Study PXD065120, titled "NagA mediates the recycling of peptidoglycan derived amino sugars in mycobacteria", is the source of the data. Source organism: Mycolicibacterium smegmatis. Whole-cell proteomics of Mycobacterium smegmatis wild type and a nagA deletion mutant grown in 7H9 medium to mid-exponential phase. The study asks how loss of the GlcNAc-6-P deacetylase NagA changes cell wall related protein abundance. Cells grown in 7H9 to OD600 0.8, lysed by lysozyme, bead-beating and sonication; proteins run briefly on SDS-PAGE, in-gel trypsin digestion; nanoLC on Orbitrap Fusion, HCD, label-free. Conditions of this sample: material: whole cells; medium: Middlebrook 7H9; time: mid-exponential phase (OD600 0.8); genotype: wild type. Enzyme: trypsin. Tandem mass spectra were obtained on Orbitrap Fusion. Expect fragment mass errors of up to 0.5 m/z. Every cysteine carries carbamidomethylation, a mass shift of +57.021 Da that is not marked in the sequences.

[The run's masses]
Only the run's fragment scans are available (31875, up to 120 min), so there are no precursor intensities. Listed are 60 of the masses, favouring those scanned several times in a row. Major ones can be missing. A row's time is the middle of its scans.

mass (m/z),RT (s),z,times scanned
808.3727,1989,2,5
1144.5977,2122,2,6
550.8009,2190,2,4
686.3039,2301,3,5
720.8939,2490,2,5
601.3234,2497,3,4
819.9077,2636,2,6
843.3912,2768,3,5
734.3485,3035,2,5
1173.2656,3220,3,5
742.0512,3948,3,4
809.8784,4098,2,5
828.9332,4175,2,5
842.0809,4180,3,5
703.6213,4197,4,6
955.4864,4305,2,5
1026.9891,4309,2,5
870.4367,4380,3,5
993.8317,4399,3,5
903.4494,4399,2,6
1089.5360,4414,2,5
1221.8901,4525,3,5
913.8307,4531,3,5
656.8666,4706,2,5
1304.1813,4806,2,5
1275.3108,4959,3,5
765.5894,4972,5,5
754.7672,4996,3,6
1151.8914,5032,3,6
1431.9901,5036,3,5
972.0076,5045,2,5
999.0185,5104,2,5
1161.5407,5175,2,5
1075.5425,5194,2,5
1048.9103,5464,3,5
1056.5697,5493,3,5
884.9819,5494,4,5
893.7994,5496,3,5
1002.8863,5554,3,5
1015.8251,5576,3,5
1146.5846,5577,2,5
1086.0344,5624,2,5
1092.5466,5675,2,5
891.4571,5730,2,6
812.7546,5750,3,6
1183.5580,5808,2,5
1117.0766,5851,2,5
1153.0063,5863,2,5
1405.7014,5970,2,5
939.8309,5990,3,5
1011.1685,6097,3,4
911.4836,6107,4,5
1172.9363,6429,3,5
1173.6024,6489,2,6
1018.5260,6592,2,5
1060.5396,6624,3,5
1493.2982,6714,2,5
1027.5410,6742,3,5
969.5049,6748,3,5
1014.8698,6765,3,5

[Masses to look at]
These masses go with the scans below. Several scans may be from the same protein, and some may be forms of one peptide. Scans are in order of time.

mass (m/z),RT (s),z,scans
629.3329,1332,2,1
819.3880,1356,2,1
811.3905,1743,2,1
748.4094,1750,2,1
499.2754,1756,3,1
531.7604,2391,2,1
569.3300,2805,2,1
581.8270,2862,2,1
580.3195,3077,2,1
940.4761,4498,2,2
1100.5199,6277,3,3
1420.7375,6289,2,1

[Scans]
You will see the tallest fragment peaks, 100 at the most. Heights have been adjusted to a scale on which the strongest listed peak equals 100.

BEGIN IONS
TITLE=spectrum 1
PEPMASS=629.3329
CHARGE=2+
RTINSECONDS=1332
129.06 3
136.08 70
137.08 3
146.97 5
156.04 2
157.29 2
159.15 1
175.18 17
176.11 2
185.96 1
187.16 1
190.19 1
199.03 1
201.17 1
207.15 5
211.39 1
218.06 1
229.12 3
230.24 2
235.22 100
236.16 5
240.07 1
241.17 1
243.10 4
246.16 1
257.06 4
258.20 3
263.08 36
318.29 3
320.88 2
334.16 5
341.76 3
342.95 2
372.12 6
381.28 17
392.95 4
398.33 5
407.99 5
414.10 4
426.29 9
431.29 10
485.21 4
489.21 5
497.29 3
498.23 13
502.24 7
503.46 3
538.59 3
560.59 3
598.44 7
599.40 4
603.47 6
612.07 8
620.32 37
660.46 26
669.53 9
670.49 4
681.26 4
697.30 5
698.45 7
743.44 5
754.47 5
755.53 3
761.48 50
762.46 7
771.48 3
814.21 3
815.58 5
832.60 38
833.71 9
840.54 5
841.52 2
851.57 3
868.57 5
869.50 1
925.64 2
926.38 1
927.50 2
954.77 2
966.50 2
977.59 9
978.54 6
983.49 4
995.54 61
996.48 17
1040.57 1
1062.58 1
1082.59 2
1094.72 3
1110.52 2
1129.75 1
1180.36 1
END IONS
Ion assignments: y1 = 175.18, a2 = 235.22, b2 = 263.08, y8++ = 381.28, a3 = 398.33, b3 = 426.29, y4 = 431.29, b4 = 497.29, y10++ = 498.23, y5 = 502.24, b5 = 598.44, b5 iso1 = 599.40, y6 = 603.47, prec-H2O++ = 620.32, y7 = 660.46, y8-H2O = 743.44, y8 = 761.48, y8 iso1 = 762.46, y9-NH3 = 815.58, y9 = 832.60, y9 iso1 = 833.71, y10-H2O = 977.59, y10 = 995.54, y10 iso1 = 996.48, y11 = 1094.72
Proposed peptide: YVYATGTAAGKR
Confidence: 99%
Source protein: methylmalonate-semialdehyde dehydrogenase (CoA acylating) (MSMEI_2387, I7FBH2)

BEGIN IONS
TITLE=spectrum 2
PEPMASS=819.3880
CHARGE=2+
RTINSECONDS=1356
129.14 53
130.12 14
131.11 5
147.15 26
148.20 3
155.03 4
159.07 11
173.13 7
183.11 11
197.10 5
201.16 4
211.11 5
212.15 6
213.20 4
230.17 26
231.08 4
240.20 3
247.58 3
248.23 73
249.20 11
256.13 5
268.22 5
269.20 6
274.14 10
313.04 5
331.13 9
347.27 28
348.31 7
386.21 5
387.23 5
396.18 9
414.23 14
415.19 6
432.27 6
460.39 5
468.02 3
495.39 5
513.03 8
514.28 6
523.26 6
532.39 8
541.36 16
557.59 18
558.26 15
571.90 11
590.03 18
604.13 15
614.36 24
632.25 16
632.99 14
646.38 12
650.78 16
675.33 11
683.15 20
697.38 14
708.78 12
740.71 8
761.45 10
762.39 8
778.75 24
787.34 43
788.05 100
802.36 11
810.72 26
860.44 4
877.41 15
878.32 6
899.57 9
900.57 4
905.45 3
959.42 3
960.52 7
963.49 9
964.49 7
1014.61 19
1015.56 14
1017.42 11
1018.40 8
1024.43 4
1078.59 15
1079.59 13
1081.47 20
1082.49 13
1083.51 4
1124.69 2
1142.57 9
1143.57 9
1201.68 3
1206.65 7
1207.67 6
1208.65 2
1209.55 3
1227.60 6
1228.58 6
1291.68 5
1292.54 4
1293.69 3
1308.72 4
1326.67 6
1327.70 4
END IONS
Ion assignments: y1-H2O = 129.14, y1 = 147.15, b2 = 159.07, y2-H2O = 230.17, y2 = 248.23, b3-H2O = 256.13, b3 = 274.14, b4 = 331.13, y3 = 347.27, b5-H2O = 414.23, b5 = 432.27, y4 = 460.39, a6 = 532.39, b11++ = 541.36, b12++ = 590.03, y11++ = 604.13, y6 = 614.36, b7 = 675.33, y13++ = 683.15, y7 = 761.45, b8 = 762.39, prec-H2O++ = 810.72, b9-NH3 = 860.44, b9 = 877.41, b9 iso1 = 878.32, y9 = 963.49, b10 = 1024.43, y10 = 1078.59, y10 iso1 = 1079.59, b11 = 1081.47, b11 iso1 = 1082.49, y11 = 1206.65, y11 iso1 = 1207.67, b13 = 1291.68, b13 iso1 = 1292.54
Proposed peptide: TGDGTKDSDM(ox)GPLVTK
Confidence: 99%
Source protein: methylmalonate-semialdehyde dehydrogenase (CoA acylating) (MSMEI_2387, I7FBH2)

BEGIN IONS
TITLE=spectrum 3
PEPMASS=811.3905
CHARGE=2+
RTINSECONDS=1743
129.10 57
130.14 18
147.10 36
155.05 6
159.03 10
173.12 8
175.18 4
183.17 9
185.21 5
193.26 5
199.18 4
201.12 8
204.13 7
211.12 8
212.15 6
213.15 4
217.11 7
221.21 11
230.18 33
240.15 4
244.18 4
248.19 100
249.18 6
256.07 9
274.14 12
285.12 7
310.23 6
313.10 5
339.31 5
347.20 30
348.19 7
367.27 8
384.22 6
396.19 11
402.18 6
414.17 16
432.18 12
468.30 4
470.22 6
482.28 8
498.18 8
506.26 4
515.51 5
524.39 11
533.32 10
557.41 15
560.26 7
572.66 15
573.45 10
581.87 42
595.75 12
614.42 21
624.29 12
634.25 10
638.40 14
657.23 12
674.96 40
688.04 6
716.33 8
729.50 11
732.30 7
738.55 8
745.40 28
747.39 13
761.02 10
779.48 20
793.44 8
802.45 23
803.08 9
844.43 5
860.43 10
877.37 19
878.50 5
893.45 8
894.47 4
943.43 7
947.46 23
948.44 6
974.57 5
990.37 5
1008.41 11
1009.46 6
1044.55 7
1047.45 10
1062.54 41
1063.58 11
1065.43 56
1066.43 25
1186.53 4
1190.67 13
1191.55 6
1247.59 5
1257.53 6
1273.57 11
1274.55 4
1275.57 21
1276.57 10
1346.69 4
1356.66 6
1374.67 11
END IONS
Compared with scan 2, this peptide measures about 16.00 Da lighter. Recurring here: that scan's b2, b3, b5, b9, y1, y2, y3 and y6. Moved by the same mass, divided by the ion's charge: that scan's b10 to 1008.41, b11 to 1065.43, b11++ to 533.32, b12++ to 581.87, b13 to 1275.57.
Ion assignments: y1-H2O = 129.10, y1 = 147.10, b2 = 159.03, y2-H2O = 230.18, y2 = 248.19, b3-H2O = 256.07, b3 = 274.14, b4-H2O = 313.10, y3 = 347.20, b5-H2O = 414.17, b5 = 432.18, b11++ = 533.32, y5 = 557.41, b6 = 560.26, b12++ = 581.87, y11++ = 595.75, y6 = 614.42, b13++ = 638.40, b7-H2O = 657.23, y13++ = 674.96, y7 = 745.40, y15++ = 761.02, prec-H2O++ = 802.45, y8 = 860.43, b9 = 877.37, b9 iso1 = 878.50, y9 = 947.46, y9 iso1 = 948.44, b10-H2O = 990.37, b10 = 1008.41, b10 iso1 = 1009.46, y10-H2O = 1044.55, b11-H2O = 1047.45, y10 = 1062.54, y10 iso1 = 1063.58, b11 = 1065.43, b11 iso1 = 1066.43, y11 = 1190.67, y11 iso1 = 1191.55, a13 = 1247.59, b13-H2O = 1257.53, b13 = 1275.57, b13 iso1 = 1276.57, a14 = 1346.69, b14-H2O = 1356.66, b14 = 1374.67
Proposed peptide: TGDGTKDSDMGPLVTK
Confidence: 99%
Source protein: methylmalonate-semialdehyde dehydrogenase (CoA acylating) (MSMEI_2387, I7FBH2)

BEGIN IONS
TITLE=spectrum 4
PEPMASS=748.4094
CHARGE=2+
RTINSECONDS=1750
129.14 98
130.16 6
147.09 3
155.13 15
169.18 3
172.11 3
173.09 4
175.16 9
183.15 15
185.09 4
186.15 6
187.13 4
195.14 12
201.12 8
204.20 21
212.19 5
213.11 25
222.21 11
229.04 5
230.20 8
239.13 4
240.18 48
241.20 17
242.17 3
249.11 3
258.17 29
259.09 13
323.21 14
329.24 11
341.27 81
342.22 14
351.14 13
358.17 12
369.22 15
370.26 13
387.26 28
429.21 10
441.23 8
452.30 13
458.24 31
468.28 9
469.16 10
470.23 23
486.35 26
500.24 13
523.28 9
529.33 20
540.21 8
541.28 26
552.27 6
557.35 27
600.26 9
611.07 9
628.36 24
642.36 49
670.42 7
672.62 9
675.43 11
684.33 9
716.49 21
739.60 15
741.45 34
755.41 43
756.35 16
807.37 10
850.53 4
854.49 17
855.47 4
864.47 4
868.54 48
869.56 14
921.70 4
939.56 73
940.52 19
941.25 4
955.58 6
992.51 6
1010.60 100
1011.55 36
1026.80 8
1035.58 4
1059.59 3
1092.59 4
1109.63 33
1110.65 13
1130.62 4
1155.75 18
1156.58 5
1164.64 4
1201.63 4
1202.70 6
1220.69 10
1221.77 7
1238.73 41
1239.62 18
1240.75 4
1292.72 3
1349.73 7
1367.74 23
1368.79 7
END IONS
Ion assignments: y1-H2O = 129.14, y1 = 147.09, y2-H2O = 186.15, y2 = 204.20, a2 = 230.20, b2-H2O = 240.18, b2 = 258.17, y3-H2O = 323.21, y3 = 341.27, b3-H2O = 369.22, b3 = 387.26, y4-H2O = 452.30, a4 = 458.24, b4-H2O = 468.28, y4 = 470.23, b4 = 486.35, y5-H2O = 523.28, a5 = 529.33, b5-NH3 = 540.21, y5 = 541.28, b5 = 557.35, b6 = 628.36, y6 = 642.36, b13++ or y13-H2O++ = 675.43, y13++ = 684.33, prec-H2O++ = 739.60, b7 = 741.45, y7 = 755.41, y7 iso1 = 756.35, y8-H2O = 850.53, b8 = 854.49, b8 iso1 = 855.47, y8 = 868.54, y8 iso1 = 869.56, y9 = 939.56, y9 iso1 = 940.52, b9 = 955.58, y10-H2O = 992.51, y10 = 1010.60, y10 iso1 = 1011.55, y11-NH3 = 1092.59, y11 = 1109.63, y11 iso1 = 1110.65, b11 = 1155.75, b11 iso1 = 1156.58, y12-H2O = 1220.69, y12 = 1238.73, y12 iso1 = 1239.62, b12 = 1292.72, y13 = 1367.74, y13 iso1 = 1368.79
Proposed peptide: KEEVAAIITAEHGK
Confidence: 99%
Source protein: methylmalonate-semialdehyde dehydrogenase (CoA acylating) (MSMEI_2387, I7FBH2)

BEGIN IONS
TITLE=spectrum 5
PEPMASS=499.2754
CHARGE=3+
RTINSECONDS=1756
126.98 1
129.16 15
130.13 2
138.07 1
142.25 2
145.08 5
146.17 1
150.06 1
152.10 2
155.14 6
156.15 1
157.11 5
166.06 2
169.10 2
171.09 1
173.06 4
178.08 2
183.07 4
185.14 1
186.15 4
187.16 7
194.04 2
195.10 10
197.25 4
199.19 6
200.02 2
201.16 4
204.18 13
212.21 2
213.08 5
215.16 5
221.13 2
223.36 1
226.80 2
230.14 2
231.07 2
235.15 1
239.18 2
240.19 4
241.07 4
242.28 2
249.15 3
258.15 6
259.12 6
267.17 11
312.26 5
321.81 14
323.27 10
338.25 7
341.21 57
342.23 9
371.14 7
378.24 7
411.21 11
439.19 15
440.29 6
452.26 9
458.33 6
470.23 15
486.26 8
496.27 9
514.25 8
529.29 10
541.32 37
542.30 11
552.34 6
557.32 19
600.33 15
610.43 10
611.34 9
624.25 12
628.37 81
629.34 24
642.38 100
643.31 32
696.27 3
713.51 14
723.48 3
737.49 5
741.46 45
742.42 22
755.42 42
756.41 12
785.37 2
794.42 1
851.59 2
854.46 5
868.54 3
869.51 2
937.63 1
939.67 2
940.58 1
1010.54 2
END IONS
The same neutral mass as scan 4, at another charge and at about the same time. Shared peaks include scan 4's b8, y2, y3, y4, y5, y6, y7 and y8.
Ion assignments: y1-H2O = 129.16, y2-H2O = 186.15, y2-NH3 = 187.16, y2 = 204.18, a2 = 230.14, b2-H2O = 240.19, b2 = 258.15, y6++ = 321.81, y3-H2O = 323.27, y3 = 341.21, y7++ = 378.24, y4-H2O = 452.26, a4 = 458.33, y4 = 470.23, b4 = 486.26, b10++ = 514.25, a5 = 529.29, y5 = 541.32, y5 iso1 = 542.30, b5 = 557.32, a6 = 600.33, b6-H2O = 610.43, y6-H2O = 624.25, b6 = 628.37, b6 iso1 = 629.34, y6 = 642.38, y6 iso1 = 643.31, b7-H2O = 723.48, b7 = 741.46, b7 iso1 = 742.42, y7 = 755.42, y7 iso1 = 756.41, b8 = 854.46, y8 = 868.54, y8 iso1 = 869.51
Proposed peptide: KEEVAAIITAEHGK
Confidence: 99%
Source protein: methylmalonate-semialdehyde dehydrogenase (CoA acylating) (MSMEI_2387, I7FBH2)

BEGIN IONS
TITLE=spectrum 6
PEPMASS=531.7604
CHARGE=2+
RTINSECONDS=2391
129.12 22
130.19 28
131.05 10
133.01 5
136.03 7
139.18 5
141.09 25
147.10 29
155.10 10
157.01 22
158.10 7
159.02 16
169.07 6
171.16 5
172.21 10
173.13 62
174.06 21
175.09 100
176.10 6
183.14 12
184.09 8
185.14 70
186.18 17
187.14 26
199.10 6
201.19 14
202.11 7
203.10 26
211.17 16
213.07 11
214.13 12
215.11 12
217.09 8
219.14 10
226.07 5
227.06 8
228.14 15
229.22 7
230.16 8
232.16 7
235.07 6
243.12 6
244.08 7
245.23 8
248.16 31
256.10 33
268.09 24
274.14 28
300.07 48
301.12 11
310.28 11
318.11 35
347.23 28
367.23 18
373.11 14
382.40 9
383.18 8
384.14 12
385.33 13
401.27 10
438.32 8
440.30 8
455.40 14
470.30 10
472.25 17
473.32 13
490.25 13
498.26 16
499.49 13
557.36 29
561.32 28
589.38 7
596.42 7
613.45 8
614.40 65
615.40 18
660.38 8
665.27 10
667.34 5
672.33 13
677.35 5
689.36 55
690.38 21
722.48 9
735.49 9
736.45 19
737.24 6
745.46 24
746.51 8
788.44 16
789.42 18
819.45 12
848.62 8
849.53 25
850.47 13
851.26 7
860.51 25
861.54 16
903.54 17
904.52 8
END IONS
Against scan 3, the neutral mass is about 559.26 Da lighter. The peaks in common include scan 3's y1, y2, y3, y5, y6, y7 and y8. Moved by the same mass: scan 3's b9 to 318.11 (b3 here).
Ion assignments: y1-H2O = 129.12, y1 = 147.10, a2 = 175.09, b2-H2O = 185.14, b2 = 203.10, y2-H2O = 230.16, y2 = 248.16, b3-H2O = 300.07, b3 = 318.11, y3 = 347.23, y5 = 557.36, y6-H2O = 596.42, y6 = 614.40, y6 iso1 = 615.40, y7 = 745.46, y7 iso1 = 746.51, y8 = 860.51, y8 iso1 = 861.54
Proposed peptide: DSDMGPLVTK
Confidence: 99%
Source protein: methylmalonate-semialdehyde dehydrogenase (CoA acylating) (MSMEI_2387, I7FBH2)

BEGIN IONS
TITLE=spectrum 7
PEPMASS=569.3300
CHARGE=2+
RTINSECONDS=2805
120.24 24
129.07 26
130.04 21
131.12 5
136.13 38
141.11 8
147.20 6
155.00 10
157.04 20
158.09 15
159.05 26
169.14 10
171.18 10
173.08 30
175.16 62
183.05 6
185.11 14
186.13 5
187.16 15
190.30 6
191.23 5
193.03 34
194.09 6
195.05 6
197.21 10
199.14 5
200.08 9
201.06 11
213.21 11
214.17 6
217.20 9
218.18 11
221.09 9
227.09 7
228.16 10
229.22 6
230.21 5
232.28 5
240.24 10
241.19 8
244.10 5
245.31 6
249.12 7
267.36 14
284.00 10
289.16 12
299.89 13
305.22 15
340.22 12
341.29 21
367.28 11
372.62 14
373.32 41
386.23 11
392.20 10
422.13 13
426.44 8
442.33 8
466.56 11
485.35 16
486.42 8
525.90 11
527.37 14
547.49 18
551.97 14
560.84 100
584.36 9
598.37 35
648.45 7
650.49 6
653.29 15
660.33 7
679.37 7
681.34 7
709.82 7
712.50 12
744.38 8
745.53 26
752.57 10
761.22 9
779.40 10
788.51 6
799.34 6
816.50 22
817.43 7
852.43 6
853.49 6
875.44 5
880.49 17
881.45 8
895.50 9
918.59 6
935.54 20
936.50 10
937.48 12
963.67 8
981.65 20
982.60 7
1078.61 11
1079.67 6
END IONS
Ion assignments: imm(F) = 120.24, a1 = 129.07, y1 = 175.16, b2-H2O = 240.24, y2-NH3 = 305.22, b6++ = 373.32, b3 = 386.23, b4 = 485.35, b5 = 598.37, y5 = 653.29, b6 = 745.53, y6 = 752.57, a7 = 788.51, b7 = 816.50, b7 iso1 = 817.43, y7 = 880.49, y7 iso1 = 881.45, b8 = 963.67, y8 = 981.65, y8 iso1 = 982.60
Proposed peptide: RTQVLFAFR
Confidence: 99%
Source protein: methylmalonate-semialdehyde dehydrogenase (CoA acylating) (MSMEI_2387, I7FBH2)

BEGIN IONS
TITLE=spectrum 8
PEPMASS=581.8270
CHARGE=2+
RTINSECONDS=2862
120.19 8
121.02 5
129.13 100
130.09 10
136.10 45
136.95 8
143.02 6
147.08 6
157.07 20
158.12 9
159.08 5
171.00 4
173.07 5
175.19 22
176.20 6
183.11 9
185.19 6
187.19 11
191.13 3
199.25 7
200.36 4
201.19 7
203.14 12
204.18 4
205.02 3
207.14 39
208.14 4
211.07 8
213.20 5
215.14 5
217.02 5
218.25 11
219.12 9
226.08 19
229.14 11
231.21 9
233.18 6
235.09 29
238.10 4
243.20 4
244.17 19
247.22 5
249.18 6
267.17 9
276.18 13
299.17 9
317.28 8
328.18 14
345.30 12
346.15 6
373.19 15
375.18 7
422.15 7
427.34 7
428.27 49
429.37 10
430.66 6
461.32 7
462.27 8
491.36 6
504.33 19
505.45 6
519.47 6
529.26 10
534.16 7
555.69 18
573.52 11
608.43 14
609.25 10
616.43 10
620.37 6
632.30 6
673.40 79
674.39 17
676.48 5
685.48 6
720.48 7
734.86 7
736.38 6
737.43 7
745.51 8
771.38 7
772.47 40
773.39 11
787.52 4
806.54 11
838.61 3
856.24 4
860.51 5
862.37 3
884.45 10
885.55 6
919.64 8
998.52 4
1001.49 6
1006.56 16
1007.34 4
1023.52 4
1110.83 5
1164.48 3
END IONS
Ion assignments: imm(F) = 120.19, a2 = 129.13, y1 = 147.08, b2 = 157.07, y2-NH3 = 201.19, y2 = 218.25, b3-H2O = 226.08, b3 = 244.17, b4-H2O = 373.19, y4 = 428.27, y4 iso1 = 429.37, a5 = 462.27, y5 or b6-H2O = 529.26, y6 = 616.43, y7 = 673.40, y7 iso1 = 674.39, y8 = 772.47, y8 iso1 = 773.39, y9 = 919.64, b11-H2O = 998.52, y10 = 1006.56
Proposed peptide: GVSFVGSTPIAK
Confidence: 99%
Source protein: methylmalonate-semialdehyde dehydrogenase (CoA acylating) (MSMEI_2387, I7FBH2)

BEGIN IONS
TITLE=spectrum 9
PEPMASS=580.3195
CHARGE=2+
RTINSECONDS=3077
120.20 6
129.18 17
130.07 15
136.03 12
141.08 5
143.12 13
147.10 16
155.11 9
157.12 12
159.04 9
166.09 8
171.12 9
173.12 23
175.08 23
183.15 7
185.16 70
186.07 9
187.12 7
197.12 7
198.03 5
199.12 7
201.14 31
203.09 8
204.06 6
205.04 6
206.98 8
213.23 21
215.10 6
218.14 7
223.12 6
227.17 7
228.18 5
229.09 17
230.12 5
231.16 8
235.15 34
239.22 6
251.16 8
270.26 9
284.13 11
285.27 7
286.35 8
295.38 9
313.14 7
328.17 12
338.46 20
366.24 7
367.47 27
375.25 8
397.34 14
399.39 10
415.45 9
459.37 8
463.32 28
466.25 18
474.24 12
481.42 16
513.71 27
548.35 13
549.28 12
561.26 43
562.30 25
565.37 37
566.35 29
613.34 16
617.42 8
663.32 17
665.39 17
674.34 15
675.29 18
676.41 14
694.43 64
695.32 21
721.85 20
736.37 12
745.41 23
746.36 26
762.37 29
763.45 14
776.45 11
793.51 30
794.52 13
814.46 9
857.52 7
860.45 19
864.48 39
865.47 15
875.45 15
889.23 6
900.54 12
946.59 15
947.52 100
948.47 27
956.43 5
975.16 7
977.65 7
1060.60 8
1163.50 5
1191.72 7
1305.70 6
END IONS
Ion assignments: y1-H2O = 157.12, y1 = 175.08, a2 = 185.16, b2 = 213.23, y3 = 375.25, y9++ = 474.24, y5 = 561.26, y6 = 674.34, y7 = 745.41, y8 = 860.45, y9 = 947.52, y9 iso1 = 948.47, y10 = 1060.60
Proposed peptide: VLSDALGEVTR
Confidence: 99%
Source protein: methylmalonate-semialdehyde dehydrogenase (CoA acylating) (MSMEI_2387, I7FBH2)

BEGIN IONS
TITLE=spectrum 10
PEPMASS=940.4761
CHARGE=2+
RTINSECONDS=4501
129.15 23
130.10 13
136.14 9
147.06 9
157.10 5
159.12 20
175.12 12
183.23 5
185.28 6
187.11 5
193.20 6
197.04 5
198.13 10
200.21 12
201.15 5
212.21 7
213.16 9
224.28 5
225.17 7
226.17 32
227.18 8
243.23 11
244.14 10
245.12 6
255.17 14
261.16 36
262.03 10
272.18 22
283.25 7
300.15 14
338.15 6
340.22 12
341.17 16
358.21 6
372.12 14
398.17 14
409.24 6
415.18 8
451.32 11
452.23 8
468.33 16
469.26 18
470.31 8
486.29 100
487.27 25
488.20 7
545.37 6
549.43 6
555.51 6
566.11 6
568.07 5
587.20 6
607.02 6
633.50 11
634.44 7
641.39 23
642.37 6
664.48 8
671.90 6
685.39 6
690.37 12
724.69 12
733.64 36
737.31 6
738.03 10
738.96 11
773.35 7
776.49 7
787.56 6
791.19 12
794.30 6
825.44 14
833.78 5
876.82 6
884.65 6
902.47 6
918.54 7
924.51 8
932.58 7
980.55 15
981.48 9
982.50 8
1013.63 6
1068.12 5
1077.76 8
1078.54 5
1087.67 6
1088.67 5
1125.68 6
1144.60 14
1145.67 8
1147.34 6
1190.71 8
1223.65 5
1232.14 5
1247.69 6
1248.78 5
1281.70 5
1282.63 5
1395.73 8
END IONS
Ion assignments: y1-H2O = 129.15, y1 = 147.06, y2-H2O = 243.23, y2 = 261.16, a2 = 272.18, b2 = 300.15, y3-NH3 = 372.12, b3-NH3 = 398.17, b3 = 415.18, y4-H2O = 468.33, y4-NH3 = 469.26, y4 = 486.29, y4 iso1 = 487.27, y12++ = 641.39, y6 = 690.37, y14++ = 733.64, y15++ = 791.19, y9-NH3 = 1013.63, y10 = 1087.67, y10 iso1 = 1088.67, y11 = 1144.60, y11 iso1 = 1145.67, b11 = 1190.71, b12 = 1247.69, b12 iso1 = 1248.78, y12 = 1281.70
Proposed peptide: WLDPSHGGINLGFPQNK
Confidence: 99%
Source protein: methylmalonate-semialdehyde dehydrogenase (CoA acylating) (MSMEI_2387, I7FBH2)

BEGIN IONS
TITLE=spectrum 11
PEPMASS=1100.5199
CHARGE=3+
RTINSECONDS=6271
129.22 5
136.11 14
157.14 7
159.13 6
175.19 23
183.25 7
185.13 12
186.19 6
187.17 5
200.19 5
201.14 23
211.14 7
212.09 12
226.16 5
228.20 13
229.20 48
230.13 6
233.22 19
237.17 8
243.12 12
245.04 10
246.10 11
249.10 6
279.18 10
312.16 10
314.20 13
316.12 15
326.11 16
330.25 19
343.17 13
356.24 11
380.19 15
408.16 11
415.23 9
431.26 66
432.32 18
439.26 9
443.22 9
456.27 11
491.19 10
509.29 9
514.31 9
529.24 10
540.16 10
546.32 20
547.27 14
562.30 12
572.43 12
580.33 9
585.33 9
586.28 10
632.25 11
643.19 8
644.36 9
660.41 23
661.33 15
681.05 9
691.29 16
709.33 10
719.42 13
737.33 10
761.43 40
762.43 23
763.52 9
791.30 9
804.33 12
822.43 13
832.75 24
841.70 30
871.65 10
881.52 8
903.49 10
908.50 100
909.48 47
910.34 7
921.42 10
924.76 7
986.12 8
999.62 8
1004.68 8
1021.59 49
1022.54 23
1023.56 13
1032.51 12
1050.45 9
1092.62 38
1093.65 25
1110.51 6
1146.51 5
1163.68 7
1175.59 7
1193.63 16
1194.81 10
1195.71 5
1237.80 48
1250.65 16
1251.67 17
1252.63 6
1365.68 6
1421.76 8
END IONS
Ion assignments: imm(Y) = 136.11, y1-H2O = 157.14, y3++ = 159.13, y1 = 175.19, a2 = 201.14, b2-H2O = 211.14, y2-H2O = 228.20, b2 = 229.20, y2 = 246.10, b3 = 330.25, y4-H2O = 356.24, y5 = 431.26, y5 iso1 = 432.32, y6 = 546.32, a5 = 580.33, y7 = 660.41, a6 = 709.33, b6-H2O = 719.42, b6 = 737.33, y8 = 761.43, y8 iso1 = 762.43, y17++ = 841.70, b8-H2O = 903.49, y9 = 908.50, y9 iso1 = 909.48, b8 = 921.42, y10 = 1021.59, b9-H2O = 1032.51, b9 = 1050.45, y11 = 1092.62, y11 iso1 = 1093.65, b10 = 1163.68, y12-H2O = 1175.59, y12 = 1193.63, y12 iso1 = 1194.81, y24-H2O++ = 1237.80, y13 = 1250.65, y15 = 1421.76
Proposed peptide: VETYDEALELINNNPYGNGTAIFTNDGGAAR
Confidence: 99%
Source protein: methylmalonate-semialdehyde dehydrogenase (CoA acylating) (MSMEI_2387, I7FBH2)

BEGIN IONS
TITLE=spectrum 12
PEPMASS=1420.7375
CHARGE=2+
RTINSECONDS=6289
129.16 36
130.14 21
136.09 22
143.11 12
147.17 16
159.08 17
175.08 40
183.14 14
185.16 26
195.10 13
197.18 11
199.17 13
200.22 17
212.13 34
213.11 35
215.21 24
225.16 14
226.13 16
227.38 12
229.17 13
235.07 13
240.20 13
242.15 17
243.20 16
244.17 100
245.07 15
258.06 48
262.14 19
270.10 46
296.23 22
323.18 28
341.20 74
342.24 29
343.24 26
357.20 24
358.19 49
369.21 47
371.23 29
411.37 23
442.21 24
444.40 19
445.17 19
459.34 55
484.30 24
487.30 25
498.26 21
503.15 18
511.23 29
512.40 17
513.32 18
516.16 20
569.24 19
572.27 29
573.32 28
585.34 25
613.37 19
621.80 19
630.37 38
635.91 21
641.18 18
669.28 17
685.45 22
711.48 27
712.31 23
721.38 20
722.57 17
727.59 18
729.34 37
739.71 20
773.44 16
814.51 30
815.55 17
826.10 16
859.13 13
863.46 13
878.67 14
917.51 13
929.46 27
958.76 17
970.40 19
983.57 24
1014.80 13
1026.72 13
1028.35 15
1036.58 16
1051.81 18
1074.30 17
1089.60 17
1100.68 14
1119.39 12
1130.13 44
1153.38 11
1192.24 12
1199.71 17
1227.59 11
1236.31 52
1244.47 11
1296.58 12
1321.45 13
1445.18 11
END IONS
Ion assignments: y1-H2O = 129.16, y1 = 147.17, b2-H2O = 183.14, y2-H2O = 226.13, y2 = 244.17, b3 = 258.06, y3-NH3 = 341.20, y3 = 358.19, b4 = 371.23, y4-NH3 = 442.21, y4 = 459.34, y5 = 572.27, y6 = 685.45, b8-H2O = 721.38, y7 = 814.51, y7 iso1 = 815.55, y8 = 929.46
Proposed peptide: EAGLPDGVFNVLQGDKTAVDELLTNPK
Confidence: 98%
Source protein: methylmalonate-semialdehyde dehydrogenase (CoA acylating) (MSMEI_2387, I7FBH2)

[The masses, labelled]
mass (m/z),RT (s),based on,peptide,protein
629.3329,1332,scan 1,YVYATGTAAGKR,methylmalonate-semialdehyde dehydrogenase (CoA acylating) (I7FBH2)
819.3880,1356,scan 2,TGDGTKDSDM(ox)GPLVTK,methylmalonate-semialdehyde dehydrogenase (CoA acylating) (I7FBH2)
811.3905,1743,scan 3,TGDGTKDSDMGPLVTK,methylmalonate-semialdehyde dehydrogenase (CoA acylating) (I7FBH2)
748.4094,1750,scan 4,KEEVAAIITAEHGK,methylmalonate-semialdehyde dehydrogenase (CoA acylating) (I7FBH2)
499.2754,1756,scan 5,KEEVAAIITAEHGK,methylmalonate-semialdehyde dehydrogenase (CoA acylating) (I7FBH2)
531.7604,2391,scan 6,DSDMGPLVTK,methylmalonate-semialdehyde dehydrogenase (CoA acylating) (I7FBH2)
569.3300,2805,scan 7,RTQVLFAFR,methylmalonate-semialdehyde dehydrogenase (CoA acylating) (I7FBH2)
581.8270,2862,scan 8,GVSFVGSTPIAK,methylmalonate-semialdehyde dehydrogenase (CoA acylating) (I7FBH2)
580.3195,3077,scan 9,VLSDALGEVTR,methylmalonate-semialdehyde dehydrogenase (CoA acylating) (I7FBH2)
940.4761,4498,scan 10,WLDPSHGGINLGFPQNK,methylmalonate-semialdehyde dehydrogenase (CoA acylating) (I7FBH2)
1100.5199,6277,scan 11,VETYDEALELINNNPYGNGTAIFTNDGGAAR,methylmalonate-semialdehyde dehydrogenase (CoA acylating) (I7FBH2)
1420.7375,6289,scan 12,EAGLPDGVFNVLQGDKTAVDELLTNPK,methylmalonate-semialdehyde dehydrogenase (CoA acylating) (I7FBH2)

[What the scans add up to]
- Scans 1, 2, 3, 4, 5, 6, 7, 8, 9, 10, 11 and 12: 10 peptides of methylmalonate-semialdehyde dehydrogenase (CoA acylating) (MSMEI_2387, I7FBH2). These scans cover residues 66-74, 81-105, 192-218, 221-244, 311-326, 393-423 and 481-497 of its 497 residues.